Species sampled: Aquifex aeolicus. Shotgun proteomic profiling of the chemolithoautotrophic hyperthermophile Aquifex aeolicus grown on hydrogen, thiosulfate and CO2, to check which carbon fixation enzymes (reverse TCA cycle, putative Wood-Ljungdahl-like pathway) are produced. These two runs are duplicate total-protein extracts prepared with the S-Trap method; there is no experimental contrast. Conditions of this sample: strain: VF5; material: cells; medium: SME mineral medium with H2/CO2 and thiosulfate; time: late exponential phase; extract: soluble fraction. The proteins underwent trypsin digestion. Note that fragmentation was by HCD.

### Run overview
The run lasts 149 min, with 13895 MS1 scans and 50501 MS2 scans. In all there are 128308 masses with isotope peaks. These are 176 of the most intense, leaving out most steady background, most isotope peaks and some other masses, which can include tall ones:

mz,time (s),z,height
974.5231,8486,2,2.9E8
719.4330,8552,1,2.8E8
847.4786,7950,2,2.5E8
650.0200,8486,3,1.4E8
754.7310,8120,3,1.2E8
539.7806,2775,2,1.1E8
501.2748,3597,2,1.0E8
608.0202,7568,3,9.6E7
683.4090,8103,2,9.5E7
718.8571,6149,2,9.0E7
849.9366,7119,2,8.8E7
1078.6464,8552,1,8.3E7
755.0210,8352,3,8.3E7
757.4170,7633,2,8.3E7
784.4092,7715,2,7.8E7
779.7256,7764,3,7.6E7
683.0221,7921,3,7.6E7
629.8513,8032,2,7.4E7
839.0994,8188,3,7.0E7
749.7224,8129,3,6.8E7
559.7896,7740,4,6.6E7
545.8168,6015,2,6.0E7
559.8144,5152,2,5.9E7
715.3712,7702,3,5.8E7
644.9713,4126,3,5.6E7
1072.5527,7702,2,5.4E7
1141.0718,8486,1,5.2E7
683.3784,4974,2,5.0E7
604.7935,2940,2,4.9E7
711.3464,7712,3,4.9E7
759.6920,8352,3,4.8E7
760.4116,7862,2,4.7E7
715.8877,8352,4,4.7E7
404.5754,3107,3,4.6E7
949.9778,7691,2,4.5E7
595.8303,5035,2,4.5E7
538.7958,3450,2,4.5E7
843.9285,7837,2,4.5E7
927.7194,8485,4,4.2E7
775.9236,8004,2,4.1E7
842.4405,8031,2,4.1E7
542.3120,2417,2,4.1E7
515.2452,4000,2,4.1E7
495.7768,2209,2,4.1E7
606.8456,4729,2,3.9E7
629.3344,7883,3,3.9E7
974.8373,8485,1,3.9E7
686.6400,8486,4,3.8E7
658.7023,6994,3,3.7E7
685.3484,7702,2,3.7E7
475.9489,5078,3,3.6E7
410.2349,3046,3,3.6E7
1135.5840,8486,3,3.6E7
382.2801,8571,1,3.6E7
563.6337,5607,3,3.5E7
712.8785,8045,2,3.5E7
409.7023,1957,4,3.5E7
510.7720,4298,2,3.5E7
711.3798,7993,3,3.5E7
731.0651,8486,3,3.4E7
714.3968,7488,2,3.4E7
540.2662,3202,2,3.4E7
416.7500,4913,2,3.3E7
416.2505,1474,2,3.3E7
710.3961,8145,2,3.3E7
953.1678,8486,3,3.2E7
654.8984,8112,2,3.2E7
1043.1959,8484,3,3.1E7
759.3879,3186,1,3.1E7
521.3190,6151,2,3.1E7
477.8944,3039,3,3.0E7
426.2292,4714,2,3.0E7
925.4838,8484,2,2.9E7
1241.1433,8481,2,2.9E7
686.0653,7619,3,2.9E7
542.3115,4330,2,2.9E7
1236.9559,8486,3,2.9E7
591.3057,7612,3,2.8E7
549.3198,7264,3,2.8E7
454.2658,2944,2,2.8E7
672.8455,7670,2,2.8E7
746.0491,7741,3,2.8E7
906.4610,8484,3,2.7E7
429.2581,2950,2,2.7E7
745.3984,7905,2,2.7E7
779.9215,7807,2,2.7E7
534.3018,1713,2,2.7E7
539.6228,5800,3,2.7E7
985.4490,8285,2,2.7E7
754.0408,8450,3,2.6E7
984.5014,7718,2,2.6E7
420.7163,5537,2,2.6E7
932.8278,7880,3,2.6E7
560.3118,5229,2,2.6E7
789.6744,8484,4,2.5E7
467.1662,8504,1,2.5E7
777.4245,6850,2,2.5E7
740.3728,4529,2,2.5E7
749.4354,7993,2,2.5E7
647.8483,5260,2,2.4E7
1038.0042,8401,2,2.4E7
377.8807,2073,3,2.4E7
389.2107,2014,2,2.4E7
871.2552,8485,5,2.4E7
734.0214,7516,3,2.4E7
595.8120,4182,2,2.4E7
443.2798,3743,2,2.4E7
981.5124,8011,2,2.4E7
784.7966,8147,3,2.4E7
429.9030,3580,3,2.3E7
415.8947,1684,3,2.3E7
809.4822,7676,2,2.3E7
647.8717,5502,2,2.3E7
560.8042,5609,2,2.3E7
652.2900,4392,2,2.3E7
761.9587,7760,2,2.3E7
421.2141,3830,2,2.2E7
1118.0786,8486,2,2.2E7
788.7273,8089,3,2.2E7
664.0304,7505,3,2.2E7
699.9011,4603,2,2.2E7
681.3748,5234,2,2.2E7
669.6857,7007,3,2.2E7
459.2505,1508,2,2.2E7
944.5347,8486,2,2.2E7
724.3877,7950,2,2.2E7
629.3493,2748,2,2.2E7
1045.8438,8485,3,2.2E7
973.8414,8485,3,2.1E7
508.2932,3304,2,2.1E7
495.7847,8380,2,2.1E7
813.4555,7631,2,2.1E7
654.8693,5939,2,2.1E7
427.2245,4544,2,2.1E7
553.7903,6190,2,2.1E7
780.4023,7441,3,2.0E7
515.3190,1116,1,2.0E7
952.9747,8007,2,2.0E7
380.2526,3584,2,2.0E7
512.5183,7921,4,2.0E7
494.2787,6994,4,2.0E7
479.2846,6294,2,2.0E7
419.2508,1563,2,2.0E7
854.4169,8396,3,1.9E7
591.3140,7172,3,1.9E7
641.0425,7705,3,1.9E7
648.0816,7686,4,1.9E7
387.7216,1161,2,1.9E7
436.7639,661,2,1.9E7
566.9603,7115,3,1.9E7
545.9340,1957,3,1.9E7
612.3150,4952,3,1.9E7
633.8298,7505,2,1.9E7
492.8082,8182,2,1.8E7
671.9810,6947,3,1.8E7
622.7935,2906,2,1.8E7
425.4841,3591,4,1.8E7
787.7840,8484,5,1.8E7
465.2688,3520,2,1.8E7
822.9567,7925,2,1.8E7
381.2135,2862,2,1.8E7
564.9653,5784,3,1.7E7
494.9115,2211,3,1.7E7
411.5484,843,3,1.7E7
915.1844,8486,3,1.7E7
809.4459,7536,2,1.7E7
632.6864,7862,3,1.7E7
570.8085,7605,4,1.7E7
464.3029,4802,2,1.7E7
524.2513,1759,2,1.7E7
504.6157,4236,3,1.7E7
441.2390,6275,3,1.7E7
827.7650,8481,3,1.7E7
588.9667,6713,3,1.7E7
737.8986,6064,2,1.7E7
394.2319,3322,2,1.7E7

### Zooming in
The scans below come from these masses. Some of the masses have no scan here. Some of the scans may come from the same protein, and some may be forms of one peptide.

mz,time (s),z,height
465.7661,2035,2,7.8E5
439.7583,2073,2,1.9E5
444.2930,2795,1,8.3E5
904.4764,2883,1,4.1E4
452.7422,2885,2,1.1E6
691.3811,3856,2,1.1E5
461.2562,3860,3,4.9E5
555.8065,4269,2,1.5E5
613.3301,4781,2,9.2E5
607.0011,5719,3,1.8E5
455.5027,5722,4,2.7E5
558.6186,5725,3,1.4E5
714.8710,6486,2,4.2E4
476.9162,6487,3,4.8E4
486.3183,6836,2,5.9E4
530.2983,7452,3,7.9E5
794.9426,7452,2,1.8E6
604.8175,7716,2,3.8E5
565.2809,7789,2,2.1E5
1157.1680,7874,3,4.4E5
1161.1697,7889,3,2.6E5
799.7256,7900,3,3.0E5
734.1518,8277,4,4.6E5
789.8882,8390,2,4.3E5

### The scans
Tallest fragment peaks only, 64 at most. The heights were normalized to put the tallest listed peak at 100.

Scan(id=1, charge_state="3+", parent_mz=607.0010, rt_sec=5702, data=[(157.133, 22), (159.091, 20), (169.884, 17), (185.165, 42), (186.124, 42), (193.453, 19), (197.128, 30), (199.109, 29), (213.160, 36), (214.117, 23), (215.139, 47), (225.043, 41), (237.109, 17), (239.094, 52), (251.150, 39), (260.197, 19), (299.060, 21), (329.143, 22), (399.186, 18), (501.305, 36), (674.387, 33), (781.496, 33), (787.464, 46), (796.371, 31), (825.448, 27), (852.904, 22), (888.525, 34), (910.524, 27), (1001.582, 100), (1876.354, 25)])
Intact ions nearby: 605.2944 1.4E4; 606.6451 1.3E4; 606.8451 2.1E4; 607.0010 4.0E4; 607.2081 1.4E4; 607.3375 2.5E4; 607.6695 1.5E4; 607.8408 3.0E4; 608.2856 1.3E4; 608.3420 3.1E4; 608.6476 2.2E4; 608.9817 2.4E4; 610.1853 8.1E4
Putative peptide: IHC(cam)TNLGLETLHVAIK
How sure: probable
Source protein: Iron-sulfur cluster assembly scaffold protein IscU (iscU, O67045)
Peak identities:
251.150: b2
260.197: y2
781.496: y7
796.371: b7
910.524: y8

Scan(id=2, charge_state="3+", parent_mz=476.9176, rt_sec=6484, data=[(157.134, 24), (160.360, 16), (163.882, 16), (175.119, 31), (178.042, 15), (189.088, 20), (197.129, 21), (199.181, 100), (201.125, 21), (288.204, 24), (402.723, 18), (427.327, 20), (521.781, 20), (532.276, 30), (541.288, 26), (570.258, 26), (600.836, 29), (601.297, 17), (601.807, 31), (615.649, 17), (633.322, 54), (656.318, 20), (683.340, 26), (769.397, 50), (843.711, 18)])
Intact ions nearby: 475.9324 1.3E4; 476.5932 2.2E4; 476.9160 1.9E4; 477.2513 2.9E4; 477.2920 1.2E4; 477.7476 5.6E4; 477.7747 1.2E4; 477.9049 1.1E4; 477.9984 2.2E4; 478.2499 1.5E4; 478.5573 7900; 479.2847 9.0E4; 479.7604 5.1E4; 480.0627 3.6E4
Putative peptide: KYYDILTDELR
How sure: secure
Source protein: diguanylate cyclase (aq_265, O66623)
Peak identities:
175.119: y1
288.204: y2
532.276: y4
570.258: b4
633.322: y5
683.340: b5

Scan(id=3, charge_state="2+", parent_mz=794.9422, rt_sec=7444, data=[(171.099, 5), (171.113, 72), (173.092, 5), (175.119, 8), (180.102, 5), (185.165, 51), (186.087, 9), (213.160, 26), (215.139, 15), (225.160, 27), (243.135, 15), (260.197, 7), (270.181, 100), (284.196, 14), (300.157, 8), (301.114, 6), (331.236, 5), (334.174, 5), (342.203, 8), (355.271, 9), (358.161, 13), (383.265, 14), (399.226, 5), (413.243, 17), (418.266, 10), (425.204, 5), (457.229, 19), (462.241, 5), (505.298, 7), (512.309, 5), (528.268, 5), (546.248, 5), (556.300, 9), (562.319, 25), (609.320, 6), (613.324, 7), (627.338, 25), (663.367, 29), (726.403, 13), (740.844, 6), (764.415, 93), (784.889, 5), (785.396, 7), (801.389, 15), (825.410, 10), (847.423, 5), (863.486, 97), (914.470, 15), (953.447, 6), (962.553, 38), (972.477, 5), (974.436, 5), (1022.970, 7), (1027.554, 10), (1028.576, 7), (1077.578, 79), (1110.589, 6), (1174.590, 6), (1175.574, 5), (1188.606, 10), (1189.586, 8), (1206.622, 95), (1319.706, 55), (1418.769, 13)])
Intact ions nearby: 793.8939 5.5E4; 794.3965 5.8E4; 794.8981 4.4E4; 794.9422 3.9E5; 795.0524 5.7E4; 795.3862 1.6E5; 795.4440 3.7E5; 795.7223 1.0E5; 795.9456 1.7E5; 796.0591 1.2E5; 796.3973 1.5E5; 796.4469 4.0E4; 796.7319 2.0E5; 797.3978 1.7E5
Putative peptide: VAVLEDVVTTGSSALK
How sure: secure
Source protein: Orotate phosphoribosyltransferase (pyrE, O67742)
Peak identities:
171.113: b2
185.165: int. VL-CO
213.160: int. VL
215.139: int. LE-CO
243.135: int. LE
260.197: y2
270.181: b3
284.196: int. AVL
331.236: y3
342.203: int. VLE
355.271: a4
358.161: int. LED
383.265: b4
418.266: y4
457.229: int. VLED
505.298: y5
512.309: b5
562.319: y6
609.320: b6-H2O
627.338: b6
663.367: y7
726.403: b7
764.415: y8
863.486: y9
962.553: y10
1077.578: y11
1188.606: y12-H2O
1189.586: y12-NH3
1206.622: y12
1319.706: y13
1418.769: y14

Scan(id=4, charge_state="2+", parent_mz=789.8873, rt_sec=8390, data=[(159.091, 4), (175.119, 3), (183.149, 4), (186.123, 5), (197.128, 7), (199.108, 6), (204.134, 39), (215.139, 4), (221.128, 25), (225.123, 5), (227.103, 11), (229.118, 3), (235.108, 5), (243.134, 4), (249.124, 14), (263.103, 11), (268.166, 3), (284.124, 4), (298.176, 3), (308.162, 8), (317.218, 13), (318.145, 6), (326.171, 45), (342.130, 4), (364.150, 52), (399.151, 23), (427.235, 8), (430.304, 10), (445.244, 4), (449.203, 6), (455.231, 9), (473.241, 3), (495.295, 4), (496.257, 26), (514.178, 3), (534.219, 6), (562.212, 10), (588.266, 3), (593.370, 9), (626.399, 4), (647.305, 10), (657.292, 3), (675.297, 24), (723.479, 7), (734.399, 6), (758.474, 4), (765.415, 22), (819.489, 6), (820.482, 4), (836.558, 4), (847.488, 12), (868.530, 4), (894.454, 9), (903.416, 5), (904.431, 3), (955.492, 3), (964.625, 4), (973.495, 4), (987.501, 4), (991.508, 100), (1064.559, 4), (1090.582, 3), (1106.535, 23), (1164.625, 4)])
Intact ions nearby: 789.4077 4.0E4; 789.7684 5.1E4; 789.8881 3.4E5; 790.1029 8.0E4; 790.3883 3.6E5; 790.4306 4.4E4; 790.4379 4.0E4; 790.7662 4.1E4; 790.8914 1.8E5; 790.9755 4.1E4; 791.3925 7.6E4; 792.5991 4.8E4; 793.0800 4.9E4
Putative peptide: (pyro)-QITFDPEGDYLIGK
How sure: secure
Source protein: Orotate phosphoribosyltransferase (pyrE, O67742)
Peak identities:
186.123: y2-H2O
197.128: a2
199.108: int. PE-CO
204.134: y2
215.139: int. IT
221.128: int. TF-CO
225.123: b2
227.103: int. PE
235.108: int. FD-CO
249.124: int. TF
263.103: int. FD
284.124: int. PEG
298.176: a3
308.162: b3-H2O
317.218: y3
326.171: b3
342.130: int. DPE
364.150: int. TFD
399.151: int. DPEG
430.304: y4
445.244: a4
449.203: int. GDYL
455.231: b4-H2O
473.241: b4
496.257: y9++
562.212: int. PEGDY
588.266: b5
593.370: y5
675.297: int. PEGDYL
765.415: y7
894.454: y8
973.495: y9-H2O
991.508: y9
1106.535: y10

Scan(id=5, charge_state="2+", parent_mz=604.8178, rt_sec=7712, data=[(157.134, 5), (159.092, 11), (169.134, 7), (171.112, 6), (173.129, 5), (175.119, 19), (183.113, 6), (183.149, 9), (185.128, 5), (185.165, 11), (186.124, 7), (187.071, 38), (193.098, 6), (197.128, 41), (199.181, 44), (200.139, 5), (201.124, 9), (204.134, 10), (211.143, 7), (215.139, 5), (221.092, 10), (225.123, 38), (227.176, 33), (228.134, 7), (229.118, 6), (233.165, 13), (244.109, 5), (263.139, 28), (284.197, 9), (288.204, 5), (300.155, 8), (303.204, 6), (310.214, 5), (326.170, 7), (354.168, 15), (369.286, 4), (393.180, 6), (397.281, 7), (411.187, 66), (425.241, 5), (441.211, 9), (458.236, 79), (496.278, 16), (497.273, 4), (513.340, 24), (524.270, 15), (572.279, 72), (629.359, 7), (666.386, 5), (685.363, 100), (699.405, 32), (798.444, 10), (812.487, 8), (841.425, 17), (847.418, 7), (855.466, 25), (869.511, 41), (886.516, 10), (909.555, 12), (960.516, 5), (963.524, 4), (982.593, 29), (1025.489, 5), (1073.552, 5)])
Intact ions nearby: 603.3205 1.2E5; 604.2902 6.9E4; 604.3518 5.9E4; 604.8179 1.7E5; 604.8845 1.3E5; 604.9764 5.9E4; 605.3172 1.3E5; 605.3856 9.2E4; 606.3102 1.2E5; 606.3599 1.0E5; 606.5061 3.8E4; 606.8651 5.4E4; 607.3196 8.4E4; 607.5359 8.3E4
Putative peptide: (pyro)-QIEGLLNPGER
How sure: secure
Source protein: Orotate phosphoribosyltransferase (pyrE, O67742)
Peak identities:
171.112: int. GL
175.119: y1
187.071: int. EG
197.128: a2
200.139: int. LN-CO
225.123: b2
228.134: int. LN
284.197: int. GLL
300.155: int. IEG
326.170: a3
354.168: b3
393.180: b4-H2O
411.187: b4
441.211: y4-NH3
458.236: y4
496.278: a5
524.270: b5
572.279: y5
685.363: y6
798.444: y7
855.466: y8
Likely co-fragmented peptide: LLLGIGEPLVGK (2+), giving y2 204.134, b2 227.176, y3 303.204, b4 397.281, y5 513.340, y7 699.405, y8 812.487, y9 869.511, y10 982.593

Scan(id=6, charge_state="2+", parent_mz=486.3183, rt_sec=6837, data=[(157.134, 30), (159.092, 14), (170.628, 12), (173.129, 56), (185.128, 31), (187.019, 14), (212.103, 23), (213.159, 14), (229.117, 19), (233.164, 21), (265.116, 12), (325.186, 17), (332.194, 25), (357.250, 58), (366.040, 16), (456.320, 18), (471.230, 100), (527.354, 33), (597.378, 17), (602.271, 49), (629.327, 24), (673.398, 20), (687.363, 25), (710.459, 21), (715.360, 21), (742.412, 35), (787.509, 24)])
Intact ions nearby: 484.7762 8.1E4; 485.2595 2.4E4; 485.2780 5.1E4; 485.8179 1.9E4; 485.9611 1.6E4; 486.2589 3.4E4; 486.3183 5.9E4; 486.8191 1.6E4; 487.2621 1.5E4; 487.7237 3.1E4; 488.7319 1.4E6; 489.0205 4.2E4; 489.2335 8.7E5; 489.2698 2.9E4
Putative peptide: IAFIAVPIK
How sure: secure
Source protein: Transcriptional regulator (NifA family) (nifA, O66591)
Peak identities:
157.134: a2
185.128: b2
332.194: b3
357.250: y3
456.320: y4
527.354: y5
597.378: b6-H2O
787.509: y7
Likely co-fragmented peptide: RAGADMIITYFAK (3+), giving b5 471.230, b6 602.271, y5 629.327, b7 715.360, y6 742.412

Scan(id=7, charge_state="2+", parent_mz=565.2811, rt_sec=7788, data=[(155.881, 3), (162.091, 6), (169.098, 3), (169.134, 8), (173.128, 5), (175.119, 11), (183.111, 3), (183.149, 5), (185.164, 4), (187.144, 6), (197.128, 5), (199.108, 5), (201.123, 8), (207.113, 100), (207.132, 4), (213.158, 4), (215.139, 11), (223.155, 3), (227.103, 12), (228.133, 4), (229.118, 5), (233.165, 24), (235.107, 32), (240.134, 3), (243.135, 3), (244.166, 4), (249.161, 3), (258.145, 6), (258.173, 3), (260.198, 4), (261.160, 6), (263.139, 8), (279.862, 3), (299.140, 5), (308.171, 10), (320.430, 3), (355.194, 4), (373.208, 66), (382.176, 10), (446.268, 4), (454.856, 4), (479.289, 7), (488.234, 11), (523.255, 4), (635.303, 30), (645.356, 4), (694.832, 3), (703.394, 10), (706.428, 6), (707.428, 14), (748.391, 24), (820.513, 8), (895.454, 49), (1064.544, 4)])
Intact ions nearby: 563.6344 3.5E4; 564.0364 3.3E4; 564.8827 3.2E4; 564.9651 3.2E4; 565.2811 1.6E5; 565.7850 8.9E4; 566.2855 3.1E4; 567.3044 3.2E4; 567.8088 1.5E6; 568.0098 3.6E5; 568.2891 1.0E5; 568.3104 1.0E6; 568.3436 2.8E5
Putative peptide: SFFLFDPEK
How sure: secure
Source protein: SoxAX cytochrome complex subunit A (aq_1807, O67673)
Peak identities:
199.108: int. PE-CO
207.113: a2
227.103: int. PE
233.165: int. FL-CO
235.107: b2
258.145: y2-H2O
261.160: int. FL
355.194: y3-H2O
373.208: y3
382.176: b3
488.234: y4
523.255: int. FLFD
635.303: y5
748.391: y6
895.454: y7

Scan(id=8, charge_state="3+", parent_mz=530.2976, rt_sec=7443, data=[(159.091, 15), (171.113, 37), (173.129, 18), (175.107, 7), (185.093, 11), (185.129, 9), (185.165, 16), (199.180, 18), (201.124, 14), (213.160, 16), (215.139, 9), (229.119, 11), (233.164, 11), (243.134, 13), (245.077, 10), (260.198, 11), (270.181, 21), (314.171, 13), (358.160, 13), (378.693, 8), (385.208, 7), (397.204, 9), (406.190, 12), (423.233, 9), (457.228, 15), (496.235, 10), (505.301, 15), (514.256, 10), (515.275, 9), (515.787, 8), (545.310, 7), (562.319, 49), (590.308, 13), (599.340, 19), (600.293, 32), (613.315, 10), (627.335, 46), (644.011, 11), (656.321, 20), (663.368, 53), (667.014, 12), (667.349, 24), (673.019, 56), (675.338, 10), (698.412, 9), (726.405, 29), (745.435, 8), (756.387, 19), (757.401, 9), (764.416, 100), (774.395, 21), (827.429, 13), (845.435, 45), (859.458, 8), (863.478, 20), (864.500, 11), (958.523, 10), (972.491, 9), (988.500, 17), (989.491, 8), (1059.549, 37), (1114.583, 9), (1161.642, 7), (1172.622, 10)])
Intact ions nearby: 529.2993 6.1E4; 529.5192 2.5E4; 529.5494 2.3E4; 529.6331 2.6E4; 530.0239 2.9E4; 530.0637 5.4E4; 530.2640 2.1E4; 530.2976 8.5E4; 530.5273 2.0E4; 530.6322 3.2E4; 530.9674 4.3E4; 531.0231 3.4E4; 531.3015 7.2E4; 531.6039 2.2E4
Same neutral mass as scan 3, in a different charge state and at about the same time. The peaks in common include scan 3's b6, b7, y2, y5, y6, y7, y8 and y9.
Putative peptide: VAVLEDVVTTGSSALK
How sure: secure
Source protein: Orotate phosphoribosyltransferase (pyrE, O67742)
Peak identities:
171.113: b2
201.124: y4-NH3++
260.198: y2
270.181: b3
314.171: int. DVV
358.160: int. LED
457.228: int. VLED
505.301: y5
562.319: y6
599.340: a6
627.335: b6
663.368: y7
698.412: a7
726.405: b7
764.416: y8
863.478: y9

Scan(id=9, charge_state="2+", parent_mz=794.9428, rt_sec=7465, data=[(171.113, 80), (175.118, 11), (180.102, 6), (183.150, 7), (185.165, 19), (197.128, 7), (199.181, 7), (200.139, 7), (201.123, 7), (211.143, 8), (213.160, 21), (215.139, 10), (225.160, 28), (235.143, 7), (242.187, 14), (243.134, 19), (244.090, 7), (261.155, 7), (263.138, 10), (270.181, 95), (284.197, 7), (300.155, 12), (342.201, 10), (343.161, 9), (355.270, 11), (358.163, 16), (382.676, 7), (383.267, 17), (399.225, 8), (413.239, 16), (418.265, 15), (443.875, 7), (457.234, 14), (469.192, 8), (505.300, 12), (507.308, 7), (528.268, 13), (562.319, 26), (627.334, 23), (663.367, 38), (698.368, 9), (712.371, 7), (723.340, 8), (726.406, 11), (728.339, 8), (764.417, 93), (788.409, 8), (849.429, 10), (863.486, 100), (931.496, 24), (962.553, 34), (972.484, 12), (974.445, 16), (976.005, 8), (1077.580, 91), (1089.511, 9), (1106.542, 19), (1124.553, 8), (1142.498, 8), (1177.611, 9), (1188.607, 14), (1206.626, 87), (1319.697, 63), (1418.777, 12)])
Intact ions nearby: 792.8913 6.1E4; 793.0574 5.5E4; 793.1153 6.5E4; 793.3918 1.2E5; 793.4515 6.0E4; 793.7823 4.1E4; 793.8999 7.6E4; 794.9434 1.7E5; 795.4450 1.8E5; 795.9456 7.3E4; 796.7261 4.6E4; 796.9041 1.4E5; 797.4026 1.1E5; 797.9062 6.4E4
The same neutral mass as scan 8, in a different charge state and at about the same time. Shared peaks include that scan's b3, b6, b7, y5, y6, y7, y8 and y9.
Putative peptide: VAVLEDVVTTGSSALK
How sure: secure
Source protein: Orotate phosphoribosyltransferase (pyrE, O67742)
Peak identities:
171.113: b2
185.165: int. VL-CO
201.123: int. VT
213.160: int. VL
215.139: int. LE-CO
242.187: a3
243.134: int. LE
270.181: b3
284.197: int. AVL
342.201: int. VLE
355.270: a4
358.163: int. LED
383.267: b4
413.239: int. AVLE
418.265: y4
505.300: y5
562.319: y6
627.334: b6
663.367: y7
726.406: b7
764.417: y8
863.486: y9
962.553: y10
1077.580: y11
1188.607: y12-H2O
1206.626: y12
1319.697: y13
1418.777: y14

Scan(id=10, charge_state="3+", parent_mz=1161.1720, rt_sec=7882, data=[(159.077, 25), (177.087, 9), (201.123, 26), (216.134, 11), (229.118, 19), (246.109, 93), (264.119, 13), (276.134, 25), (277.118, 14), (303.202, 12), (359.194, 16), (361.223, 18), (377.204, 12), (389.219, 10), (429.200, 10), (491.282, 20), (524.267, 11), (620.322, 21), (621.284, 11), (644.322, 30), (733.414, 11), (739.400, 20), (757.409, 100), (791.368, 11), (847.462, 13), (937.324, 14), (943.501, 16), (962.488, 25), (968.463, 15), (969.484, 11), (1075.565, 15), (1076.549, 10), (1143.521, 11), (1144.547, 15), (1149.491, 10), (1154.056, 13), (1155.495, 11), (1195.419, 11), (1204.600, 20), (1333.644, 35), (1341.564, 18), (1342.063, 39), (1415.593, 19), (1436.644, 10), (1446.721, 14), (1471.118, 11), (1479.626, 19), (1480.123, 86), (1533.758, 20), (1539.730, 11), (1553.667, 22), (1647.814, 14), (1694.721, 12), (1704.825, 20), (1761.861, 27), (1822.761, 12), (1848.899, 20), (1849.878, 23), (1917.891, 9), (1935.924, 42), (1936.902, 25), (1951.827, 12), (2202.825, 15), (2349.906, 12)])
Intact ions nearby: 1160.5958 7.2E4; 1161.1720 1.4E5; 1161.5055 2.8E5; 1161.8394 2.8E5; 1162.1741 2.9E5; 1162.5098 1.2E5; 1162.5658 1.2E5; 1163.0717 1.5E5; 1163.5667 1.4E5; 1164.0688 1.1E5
Putative peptide: VEEASKIPDC(pam)YEEEEEQEESKEFEFLSGT
How sure: probable
Source protein: Iron-sulfur cluster assembly scaffold protein IscU (iscU, O67045)
Peak identities:
159.077: y2-H2O
177.087: y2
201.123: a2
216.134: int. SK
229.118: b2
246.109: y3-H2O
264.119: y3
277.118: int. EF
359.194: y4-H2O
377.204: y4
429.200: b4
524.267: y5
644.322: b6
739.400: b7-H2O
757.409: b7
969.484: b9
1143.521: b10
1144.547: y10
1155.495: p-NH3+++
1341.564: b22++
1342.063: b22++ M+1
1471.118: b24-NH3++
1479.626: b24++
1553.667: y26-H2O++
1822.761: b15
1951.827: b16

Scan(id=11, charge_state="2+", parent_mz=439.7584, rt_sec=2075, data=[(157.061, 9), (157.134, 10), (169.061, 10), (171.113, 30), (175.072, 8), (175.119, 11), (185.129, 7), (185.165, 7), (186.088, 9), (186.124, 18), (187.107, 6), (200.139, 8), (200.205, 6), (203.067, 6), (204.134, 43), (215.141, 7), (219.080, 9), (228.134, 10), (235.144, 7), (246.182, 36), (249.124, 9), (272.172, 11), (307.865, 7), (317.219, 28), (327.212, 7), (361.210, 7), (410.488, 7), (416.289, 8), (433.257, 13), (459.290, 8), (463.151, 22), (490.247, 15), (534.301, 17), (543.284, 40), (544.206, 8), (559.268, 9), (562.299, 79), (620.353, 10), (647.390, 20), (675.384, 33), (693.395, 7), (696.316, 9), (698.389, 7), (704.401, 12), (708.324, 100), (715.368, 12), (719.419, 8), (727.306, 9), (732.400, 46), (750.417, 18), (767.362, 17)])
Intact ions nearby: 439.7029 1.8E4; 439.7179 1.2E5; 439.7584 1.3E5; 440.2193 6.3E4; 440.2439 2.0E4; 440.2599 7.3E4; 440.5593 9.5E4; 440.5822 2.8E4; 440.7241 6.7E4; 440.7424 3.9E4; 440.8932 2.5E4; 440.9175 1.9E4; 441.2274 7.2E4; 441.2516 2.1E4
Putative peptide: RLYELGK
How sure: outside chance
Source protein: SoxAX cytochrome complex subunit A (aq_1807, O67673), if the peptide is right
Peak identities:
186.124: y2-H2O
187.107: y2-NH3
204.134: y2
317.219: y3
433.257: b3
534.301: a4
562.299: b4
647.390: a5
675.384: b5
704.401: y6-H2O
732.400: b6

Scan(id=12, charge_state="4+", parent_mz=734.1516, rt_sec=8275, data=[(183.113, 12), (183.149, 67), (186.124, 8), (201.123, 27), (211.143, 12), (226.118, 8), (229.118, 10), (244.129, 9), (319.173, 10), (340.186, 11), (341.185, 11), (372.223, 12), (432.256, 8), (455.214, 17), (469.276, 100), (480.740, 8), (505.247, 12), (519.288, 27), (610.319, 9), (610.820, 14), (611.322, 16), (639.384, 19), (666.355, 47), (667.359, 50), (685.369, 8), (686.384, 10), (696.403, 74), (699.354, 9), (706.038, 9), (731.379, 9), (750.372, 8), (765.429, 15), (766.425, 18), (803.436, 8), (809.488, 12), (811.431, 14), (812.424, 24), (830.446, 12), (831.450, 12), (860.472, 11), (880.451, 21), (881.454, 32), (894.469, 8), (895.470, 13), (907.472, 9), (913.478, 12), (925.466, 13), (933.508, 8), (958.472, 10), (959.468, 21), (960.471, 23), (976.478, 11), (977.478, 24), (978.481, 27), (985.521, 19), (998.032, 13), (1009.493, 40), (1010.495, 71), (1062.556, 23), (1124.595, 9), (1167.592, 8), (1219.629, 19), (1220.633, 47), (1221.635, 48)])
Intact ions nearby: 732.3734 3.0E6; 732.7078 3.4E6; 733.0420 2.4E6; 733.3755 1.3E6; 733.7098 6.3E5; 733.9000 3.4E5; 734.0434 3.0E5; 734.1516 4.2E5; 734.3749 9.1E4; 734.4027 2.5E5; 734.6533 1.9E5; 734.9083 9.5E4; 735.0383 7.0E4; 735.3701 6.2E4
Putative peptide: GKPIQYALNLTYKDIFEELGGLPPQK at M+1
How sure: probable
Source protein: Iron-sulfur cluster assembly scaffold protein IscU (iscU, O67045)
Peak identities:
186.124: b2
372.223: y3
469.276: y4
639.384: y6
686.384: int. PIQYAL
696.403: y7
803.436: b14++
809.488: y8
933.508: b16++
998.032: b17++
1062.556: b18++

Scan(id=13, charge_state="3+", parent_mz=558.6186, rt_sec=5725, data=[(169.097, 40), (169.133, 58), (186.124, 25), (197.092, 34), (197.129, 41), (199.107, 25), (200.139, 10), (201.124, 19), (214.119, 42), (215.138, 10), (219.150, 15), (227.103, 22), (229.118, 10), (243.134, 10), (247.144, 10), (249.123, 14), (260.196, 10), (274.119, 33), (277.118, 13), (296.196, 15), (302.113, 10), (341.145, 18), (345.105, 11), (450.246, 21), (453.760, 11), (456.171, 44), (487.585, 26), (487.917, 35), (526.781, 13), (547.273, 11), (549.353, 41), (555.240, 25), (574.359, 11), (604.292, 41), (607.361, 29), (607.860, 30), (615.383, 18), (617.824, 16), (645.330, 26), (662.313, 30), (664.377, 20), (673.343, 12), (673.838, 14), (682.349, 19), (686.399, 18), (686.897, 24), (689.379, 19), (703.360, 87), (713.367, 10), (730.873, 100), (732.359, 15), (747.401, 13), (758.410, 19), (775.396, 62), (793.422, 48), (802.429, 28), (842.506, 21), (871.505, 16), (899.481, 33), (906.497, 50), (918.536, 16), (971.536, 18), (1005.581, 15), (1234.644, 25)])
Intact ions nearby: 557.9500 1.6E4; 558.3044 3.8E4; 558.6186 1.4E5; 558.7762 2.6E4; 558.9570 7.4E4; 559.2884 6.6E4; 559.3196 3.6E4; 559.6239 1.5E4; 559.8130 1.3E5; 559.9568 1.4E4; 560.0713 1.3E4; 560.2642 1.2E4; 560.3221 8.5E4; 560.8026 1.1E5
Putative peptide: VNPENDVIEDVRFK
How sure: secure
Source protein: Iron-sulfur cluster assembly scaffold protein IscU (iscU, O67045)
Peak identities:
186.124: a2
197.092: b2-NH3
214.119: b2
341.145: int. NPE
453.760: y7++
456.171: int. PEND
487.585: y12+++
487.917: y12+++ M+1
549.353: y4
555.240: int. PENDV
617.824: y10++
664.377: y5
673.343: y11-H2O++
673.838: y11-NH3++
682.349: y11++
730.873: y12++
793.422: y6
906.497: y7
1005.581: y8
1234.644: y10

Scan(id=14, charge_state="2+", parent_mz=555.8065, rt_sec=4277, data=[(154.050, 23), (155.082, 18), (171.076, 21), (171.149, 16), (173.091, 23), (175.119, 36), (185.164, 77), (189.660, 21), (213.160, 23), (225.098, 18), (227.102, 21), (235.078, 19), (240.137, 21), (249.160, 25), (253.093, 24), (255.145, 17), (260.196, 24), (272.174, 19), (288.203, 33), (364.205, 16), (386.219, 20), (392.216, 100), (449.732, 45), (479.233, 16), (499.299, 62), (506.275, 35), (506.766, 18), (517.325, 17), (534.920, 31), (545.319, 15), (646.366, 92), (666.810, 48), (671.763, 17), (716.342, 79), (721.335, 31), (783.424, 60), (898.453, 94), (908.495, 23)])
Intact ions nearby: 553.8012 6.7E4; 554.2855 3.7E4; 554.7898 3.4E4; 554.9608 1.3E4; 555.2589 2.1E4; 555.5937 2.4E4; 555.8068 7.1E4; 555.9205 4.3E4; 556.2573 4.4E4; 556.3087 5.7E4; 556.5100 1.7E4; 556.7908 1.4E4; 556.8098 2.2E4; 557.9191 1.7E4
Putative peptide: VLDHFLNPR
How sure: secure
Source protein: Iron-sulfur cluster assembly scaffold protein IscU (iscU, O67045)
Peak identities:
175.119: y1
185.164: a2
213.160: b2
225.098: int. DH-CO
253.093: int. DH
255.145: y2-NH3
272.174: y2
386.219: y3
392.216: y6++
449.732: y7++
499.299: y4
506.275: y8++
646.366: y5
783.424: y6
898.453: y7

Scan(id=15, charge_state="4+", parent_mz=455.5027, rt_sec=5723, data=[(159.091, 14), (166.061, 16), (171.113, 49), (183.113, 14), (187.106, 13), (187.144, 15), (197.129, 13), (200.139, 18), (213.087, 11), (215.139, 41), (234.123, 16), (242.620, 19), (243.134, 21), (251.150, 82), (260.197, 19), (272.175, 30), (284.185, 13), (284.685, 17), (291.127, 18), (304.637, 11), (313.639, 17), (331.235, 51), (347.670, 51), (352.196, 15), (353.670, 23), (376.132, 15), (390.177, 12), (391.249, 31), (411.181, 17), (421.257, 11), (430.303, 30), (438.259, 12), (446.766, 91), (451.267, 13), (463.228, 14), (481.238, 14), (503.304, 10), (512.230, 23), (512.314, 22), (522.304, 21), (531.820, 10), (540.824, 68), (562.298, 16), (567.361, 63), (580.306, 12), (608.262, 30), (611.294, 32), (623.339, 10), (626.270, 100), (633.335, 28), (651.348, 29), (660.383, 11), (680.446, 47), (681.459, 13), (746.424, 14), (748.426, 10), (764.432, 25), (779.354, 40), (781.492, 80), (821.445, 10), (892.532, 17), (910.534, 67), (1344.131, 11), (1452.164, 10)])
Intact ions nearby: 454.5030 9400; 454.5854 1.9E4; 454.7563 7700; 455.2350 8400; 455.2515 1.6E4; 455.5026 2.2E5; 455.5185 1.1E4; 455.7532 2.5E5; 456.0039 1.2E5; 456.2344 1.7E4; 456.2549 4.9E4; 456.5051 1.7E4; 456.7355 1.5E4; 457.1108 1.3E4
Same neutral mass as scan 1, in a different charge state and at about the same time. Recurring here: scan 1's b2, y2, y7 and y8.
Putative peptide: IHC(cam)TNLGLETLHVAIK
How sure: secure
Source protein: Iron-sulfur cluster assembly scaffold protein IscU (iscU, O67045)
Peak identities:
171.113: int. LG
187.144: int. TL-CO
197.129: int. TL-H2O
215.139: int. TL
243.134: int. LE
251.150: b2
260.197: y2
284.185: y5++
304.637: b5-H2O++
313.639: b5++
331.235: y3
352.196: int. TLH
390.177: b7-NH3++
391.249: y7++
411.181: b3
421.257: int. LHVA
430.303: y4
446.766: y8-H2O++
451.267: int. TLHV
481.238: int. ETLH
503.304: y9-H2O++
512.230: b4
512.314: y9++
531.820: y10-H2O++
540.824: y10++
567.361: y5
608.262: b5-H2O
626.270: b5
680.446: y6
779.354: b7-NH3
781.492: y7
892.532: y8-H2O
910.534: y8

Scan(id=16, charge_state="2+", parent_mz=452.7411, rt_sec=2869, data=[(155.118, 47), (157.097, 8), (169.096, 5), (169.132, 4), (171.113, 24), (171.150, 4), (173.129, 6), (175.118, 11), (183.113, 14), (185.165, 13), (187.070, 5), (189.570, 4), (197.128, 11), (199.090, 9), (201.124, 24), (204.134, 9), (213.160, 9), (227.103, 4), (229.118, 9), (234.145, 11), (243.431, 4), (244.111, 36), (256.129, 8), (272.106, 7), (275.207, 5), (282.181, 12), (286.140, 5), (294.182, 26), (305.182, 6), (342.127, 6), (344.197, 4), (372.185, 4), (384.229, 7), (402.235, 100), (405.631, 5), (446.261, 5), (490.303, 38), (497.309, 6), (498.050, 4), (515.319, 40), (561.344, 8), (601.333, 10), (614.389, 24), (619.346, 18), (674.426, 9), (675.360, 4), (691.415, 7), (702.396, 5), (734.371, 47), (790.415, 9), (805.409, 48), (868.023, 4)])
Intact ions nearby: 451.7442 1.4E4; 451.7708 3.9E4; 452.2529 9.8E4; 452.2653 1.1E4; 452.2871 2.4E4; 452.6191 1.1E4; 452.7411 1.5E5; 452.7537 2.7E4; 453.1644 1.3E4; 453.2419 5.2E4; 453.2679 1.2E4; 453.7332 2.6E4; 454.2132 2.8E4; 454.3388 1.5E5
Putative peptide: VADEPVFK
How sure: secure
Source protein: Orotate phosphoribosyltransferase (pyrE, O67742)
Peak identities:
171.113: b2
286.140: b3
294.182: y2
342.127: int. DEP
344.197: int. PVF
490.303: y4
601.333: y5-H2O
619.346: y5
734.371: y6
805.409: y7

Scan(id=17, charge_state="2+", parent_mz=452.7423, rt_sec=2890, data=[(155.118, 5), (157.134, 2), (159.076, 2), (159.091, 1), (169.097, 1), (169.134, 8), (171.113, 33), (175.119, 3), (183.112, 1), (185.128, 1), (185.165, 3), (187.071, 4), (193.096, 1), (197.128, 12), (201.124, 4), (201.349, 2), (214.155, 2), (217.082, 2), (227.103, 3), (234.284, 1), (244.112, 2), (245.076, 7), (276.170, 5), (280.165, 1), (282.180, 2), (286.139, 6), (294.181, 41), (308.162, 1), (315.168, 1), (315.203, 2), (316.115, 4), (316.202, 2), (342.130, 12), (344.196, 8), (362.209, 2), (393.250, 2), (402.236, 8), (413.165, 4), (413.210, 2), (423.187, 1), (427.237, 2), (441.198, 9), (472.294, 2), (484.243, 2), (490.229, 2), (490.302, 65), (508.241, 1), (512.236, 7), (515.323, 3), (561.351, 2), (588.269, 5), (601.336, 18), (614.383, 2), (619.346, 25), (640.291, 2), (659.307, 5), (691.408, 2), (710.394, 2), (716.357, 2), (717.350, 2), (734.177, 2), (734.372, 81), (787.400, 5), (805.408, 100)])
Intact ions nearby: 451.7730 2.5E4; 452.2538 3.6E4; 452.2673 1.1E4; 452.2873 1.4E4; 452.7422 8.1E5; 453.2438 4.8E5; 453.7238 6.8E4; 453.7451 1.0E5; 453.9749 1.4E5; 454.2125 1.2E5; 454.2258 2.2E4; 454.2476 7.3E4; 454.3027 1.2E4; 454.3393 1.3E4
The same precursor as scan 16 and at about the same time. Recurring here: scan 16's b2, b3, y2, y4, y5, y6 and y7.
Putative peptide: VADEPVFK
How sure: secure
Source protein: Orotate phosphoribosyltransferase (pyrE, O67742)
Peak identities:
159.076: int. AD-CO
169.134: int. PV-CO
171.113: b2
187.071: int. AD
197.128: int. PV
217.082: int. DE-CO
227.103: int. EP
245.076: int. DE
276.170: y2-H2O
286.139: b3
294.181: y2
316.115: int. ADE
342.130: int. DEP
344.196: int. PVF
393.250: y3
413.165: int. ADEP
441.198: int. DEPV
472.294: y4-H2O
484.243: a5
490.302: y4
512.236: b5
601.336: y5-H2O
619.346: y5
716.357: y6-H2O
717.350: y6-NH3
734.372: y6
787.400: y7-H2O
805.408: y7

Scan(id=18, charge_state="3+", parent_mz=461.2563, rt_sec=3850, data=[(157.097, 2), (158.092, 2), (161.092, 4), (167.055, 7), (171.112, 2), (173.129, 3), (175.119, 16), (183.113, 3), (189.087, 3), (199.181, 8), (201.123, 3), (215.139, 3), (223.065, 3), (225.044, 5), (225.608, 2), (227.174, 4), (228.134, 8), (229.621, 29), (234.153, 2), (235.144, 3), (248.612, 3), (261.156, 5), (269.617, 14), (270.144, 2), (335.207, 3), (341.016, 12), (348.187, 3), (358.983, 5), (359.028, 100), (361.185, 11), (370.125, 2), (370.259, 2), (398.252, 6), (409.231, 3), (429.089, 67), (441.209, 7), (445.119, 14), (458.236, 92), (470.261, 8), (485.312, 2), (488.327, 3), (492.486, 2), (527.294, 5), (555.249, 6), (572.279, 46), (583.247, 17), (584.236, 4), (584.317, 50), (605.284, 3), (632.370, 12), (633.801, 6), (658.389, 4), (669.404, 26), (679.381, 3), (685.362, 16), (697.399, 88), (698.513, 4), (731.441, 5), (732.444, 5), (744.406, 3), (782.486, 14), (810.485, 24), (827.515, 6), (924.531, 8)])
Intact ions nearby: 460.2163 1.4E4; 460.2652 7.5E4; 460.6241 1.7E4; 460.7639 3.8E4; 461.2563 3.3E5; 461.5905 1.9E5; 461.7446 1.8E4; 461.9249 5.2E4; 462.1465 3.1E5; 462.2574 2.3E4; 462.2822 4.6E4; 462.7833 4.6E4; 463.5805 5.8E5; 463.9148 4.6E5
Against scan 5, this peptide measures about 173.13 Da heavier. The peaks in common include scan 5's y1, y4, y5 and y6. Shifted by that mass: scan 5's b2 to 398.252 (b3 here), b3 to 527.294 (b4 here), b4 to 584.317 (b5 here), b5 to 697.399 (b6 here).
Putative peptide: RQIEGLLNPGER
How sure: secure
Source protein: Orotate phosphoribosyltransferase (pyrE, O67742)
Peak identities:
158.092: y1-NH3
171.112: int. GL
175.119: y1
199.181: int. LL-CO
227.174: int. LL
228.134: int. LN
229.621: y4++
361.185: y3
370.259: a3
398.252: b3
441.209: y4-NH3
458.236: y4
527.294: b4
555.249: y5-NH3
572.279: y5
584.317: b5
669.404: a6
679.381: b6-H2O
685.362: y6
697.399: b6
782.486: a7
810.485: b7
924.531: b8

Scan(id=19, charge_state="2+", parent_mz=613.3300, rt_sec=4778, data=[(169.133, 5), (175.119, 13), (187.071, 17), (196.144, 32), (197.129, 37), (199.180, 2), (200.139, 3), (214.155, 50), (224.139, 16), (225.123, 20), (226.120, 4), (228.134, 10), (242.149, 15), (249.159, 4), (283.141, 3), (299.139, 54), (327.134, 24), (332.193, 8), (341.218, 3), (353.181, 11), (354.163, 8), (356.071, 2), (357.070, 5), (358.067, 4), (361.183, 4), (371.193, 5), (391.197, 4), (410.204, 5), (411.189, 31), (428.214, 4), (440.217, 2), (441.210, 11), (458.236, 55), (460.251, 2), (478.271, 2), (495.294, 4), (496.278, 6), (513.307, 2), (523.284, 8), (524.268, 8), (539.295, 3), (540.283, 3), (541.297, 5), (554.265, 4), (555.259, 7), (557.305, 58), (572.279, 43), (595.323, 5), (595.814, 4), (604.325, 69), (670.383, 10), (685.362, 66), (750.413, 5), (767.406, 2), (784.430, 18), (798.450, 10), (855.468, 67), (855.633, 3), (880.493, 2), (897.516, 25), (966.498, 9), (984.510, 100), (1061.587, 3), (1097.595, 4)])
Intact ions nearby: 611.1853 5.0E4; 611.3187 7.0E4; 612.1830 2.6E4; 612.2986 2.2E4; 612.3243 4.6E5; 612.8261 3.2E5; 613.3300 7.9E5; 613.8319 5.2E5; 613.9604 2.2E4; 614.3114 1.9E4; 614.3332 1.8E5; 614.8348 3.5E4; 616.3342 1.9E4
Against scan 5, this peptide measures about 17.02 Da heavier. Shared peaks include that scan's y1, y4, y5, y6, y7 and y8. Moved by the same mass: scan 5's b2 to 242.149, b3 to 371.193, b4 to 428.214, b5 to 541.297.
Putative peptide: QIEGLLNPGER
How sure: secure
Source protein: Orotate phosphoribosyltransferase (pyrE, O67742)
Peak identities:
175.119: y1
187.071: int. EG
200.139: int. LN-CO
214.155: a2
224.139: b2-H2O
225.123: b2-NH3
228.134: int. LN
242.149: b2
341.218: int. LLN
353.181: b3-H2O
354.163: b3-NH3
361.183: y3
371.193: b3
410.204: b4-H2O
411.189: b4-NH3
428.214: b4
441.210: y4-NH3
458.236: y4
513.307: a5
523.284: b5-H2O
524.268: b5-NH3
541.297: b5
554.265: y5-H2O
572.279: y5
604.325: p-H2O++
685.362: y6
750.413: b7-H2O
798.450: y7
855.468: y8
966.498: y9-H2O
984.510: y9
1097.595: y10

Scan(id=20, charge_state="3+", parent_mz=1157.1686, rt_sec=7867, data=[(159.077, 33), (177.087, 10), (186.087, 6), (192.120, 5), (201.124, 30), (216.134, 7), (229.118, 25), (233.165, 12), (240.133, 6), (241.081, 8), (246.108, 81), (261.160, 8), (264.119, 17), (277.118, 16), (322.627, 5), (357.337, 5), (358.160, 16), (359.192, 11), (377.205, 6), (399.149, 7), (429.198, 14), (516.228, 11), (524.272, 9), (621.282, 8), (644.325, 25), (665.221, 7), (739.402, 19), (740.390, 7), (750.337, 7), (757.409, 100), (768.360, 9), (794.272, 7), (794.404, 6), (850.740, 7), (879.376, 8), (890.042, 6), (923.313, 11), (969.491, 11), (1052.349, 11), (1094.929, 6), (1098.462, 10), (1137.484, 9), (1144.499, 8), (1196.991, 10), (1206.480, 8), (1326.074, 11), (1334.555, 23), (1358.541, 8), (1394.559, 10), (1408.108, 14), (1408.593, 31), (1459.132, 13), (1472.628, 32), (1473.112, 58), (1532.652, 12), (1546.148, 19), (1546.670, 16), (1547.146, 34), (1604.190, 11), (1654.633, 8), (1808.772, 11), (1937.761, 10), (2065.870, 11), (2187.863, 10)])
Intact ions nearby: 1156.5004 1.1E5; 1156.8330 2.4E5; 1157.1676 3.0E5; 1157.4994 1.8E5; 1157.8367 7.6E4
Putative peptide: VEEASKIPDC(cam)YEEEEEQEESKEFEFLSGT at M+2
How sure: secure
Source protein: Iron-sulfur cluster assembly scaffold protein IscU (iscU, O67045)
Peak identities:
159.077: y2-H2O
177.087: y2
201.124: a2
216.134: int. SK
229.118: b2
233.165: int. FL-CO
246.108: y3-H2O
261.160: int. FL
264.119: y3
277.118: int. EF
358.160: b3
359.192: y4-H2O
377.205: y4
429.198: b4
516.228: b5
524.272: y5
644.325: b6
665.221: int. PDC(cam)YE
739.402: b7-H2O
740.390: b7-NH3
757.409: b7
969.491: b9
1196.991: b20-H2O++
1334.555: b22++
1408.108: b23++
1472.628: b24++
1532.652: b13-H2O
1546.148: b25++
1546.670: y26-H2O++
1547.146: y26-NH3++
1808.772: b15
2065.870: b17

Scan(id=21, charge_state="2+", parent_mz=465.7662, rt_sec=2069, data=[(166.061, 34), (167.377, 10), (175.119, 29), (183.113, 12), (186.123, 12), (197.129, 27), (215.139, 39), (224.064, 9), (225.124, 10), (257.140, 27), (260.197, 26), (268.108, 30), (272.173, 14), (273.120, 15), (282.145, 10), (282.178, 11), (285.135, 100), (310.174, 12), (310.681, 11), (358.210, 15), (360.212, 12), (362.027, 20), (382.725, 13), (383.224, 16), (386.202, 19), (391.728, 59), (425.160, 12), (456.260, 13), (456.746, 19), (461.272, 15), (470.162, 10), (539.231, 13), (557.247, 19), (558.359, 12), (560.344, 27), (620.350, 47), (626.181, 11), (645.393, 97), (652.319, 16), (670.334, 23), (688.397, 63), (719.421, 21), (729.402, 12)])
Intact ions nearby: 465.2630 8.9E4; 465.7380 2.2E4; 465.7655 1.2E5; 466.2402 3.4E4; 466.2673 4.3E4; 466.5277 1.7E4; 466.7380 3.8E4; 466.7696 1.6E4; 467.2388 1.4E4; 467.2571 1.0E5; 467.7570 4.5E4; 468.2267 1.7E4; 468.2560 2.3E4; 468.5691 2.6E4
Putative peptide: unknown

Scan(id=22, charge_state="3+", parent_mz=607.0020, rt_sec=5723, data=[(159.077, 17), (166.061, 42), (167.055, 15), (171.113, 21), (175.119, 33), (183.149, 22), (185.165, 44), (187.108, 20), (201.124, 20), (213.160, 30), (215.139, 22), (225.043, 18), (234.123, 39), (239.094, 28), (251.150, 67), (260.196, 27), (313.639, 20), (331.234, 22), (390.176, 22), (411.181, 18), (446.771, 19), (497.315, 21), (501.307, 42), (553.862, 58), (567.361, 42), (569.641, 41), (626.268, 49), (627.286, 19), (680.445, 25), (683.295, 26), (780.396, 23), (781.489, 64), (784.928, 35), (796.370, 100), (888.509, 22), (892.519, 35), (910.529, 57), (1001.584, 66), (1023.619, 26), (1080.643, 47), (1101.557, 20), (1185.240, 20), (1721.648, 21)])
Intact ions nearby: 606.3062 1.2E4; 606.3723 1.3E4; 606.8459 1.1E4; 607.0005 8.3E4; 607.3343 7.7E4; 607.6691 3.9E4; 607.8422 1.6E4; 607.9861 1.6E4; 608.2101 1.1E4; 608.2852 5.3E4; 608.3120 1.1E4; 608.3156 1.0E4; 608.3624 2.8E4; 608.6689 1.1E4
The same neutral mass as scan 15, at another charge and at about the same time. Recurring here: scan 15's b5, b5++, y2, y3, y5, y6, y7 and y8.
Putative peptide: IHC(cam)TNLGLETLHVAIK
How sure: secure
Source protein: Iron-sulfur cluster assembly scaffold protein IscU (iscU, O67045)
Peak identities:
171.113: int. LG
215.139: int. TL
251.150: b2
260.196: y2
313.639: b5++
331.234: y3
390.176: b7-NH3++
411.181: b3
446.771: y8-H2O++
567.361: y5
626.268: b5
680.445: y6
780.396: b14++
781.489: y7
784.928: y14++
796.370: b7
892.519: y8-H2O
910.529: y8
1023.619: y9
1080.643: y10

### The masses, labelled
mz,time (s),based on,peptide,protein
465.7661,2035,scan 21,unknown,-
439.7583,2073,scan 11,RLYELGK (only a guess),"SoxAX cytochrome complex subunit A (O67673), if the peptide is right"
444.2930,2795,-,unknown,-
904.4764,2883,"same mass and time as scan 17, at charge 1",VADEPVFK,pyrE
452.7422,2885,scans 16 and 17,VADEPVFK,pyrE
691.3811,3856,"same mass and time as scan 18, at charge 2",RQIEGLLNPGER,pyrE
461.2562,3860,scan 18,RQIEGLLNPGER,pyrE
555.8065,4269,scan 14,VLDHFLNPR,iscU
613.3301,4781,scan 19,QIEGLLNPGER,pyrE
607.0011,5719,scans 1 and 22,IHC(cam)TNLGLETLHVAIK,iscU
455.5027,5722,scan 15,IHC(cam)TNLGLETLHVAIK,iscU
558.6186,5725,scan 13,VNPENDVIEDVRFK,iscU
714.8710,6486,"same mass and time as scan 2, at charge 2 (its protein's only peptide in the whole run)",KYYDILTDELR,diguanylate cyclase (O66623) (rests on one peptide)
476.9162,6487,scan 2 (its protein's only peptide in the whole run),KYYDILTDELR,diguanylate cyclase (O66623) (rests on one peptide)
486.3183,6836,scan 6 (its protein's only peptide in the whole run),IAFIAVPIK,nifA (rests on one peptide)
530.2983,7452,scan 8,VAVLEDVVTTGSSALK,pyrE
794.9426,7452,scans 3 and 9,VAVLEDVVTTGSSALK,pyrE
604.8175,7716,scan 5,(pyro)-QIEGLLNPGER,pyrE
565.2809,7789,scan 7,SFFLFDPEK,SoxAX cytochrome complex subunit A (O67673)
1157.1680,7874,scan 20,VEEASKIPDC(cam)YEEEEEQEESKEFEFLSGT at M+2,iscU
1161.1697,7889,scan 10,VEEASKIPDC(pam)YEEEEEQEESKEFEFLSGT,iscU
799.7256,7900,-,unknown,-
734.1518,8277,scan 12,GKPIQYALNLTYKDIFEELGGLPPQK at M+1,iscU
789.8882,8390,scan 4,(pyro)-QITFDPEGDYLIGK,pyrE

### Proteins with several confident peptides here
- Scans 1, 10, 12, 13, 14, 15, 20 and 22: 5 peptides of Iron-sulfur cluster assembly scaffold protein IscU (iscU, O67045). These scans cover residues 9-17, 46-59, 79-120 and 129-157 of its 157 residues.
- Scans 3, 4, 5, 8, 9, 16, 17, 18 and 19: 5 peptides of Orotate phosphoribosyltransferase (pyrE, O67742). These scans cover residues 20-27, 42-55 and 110-137 of its 183 residues.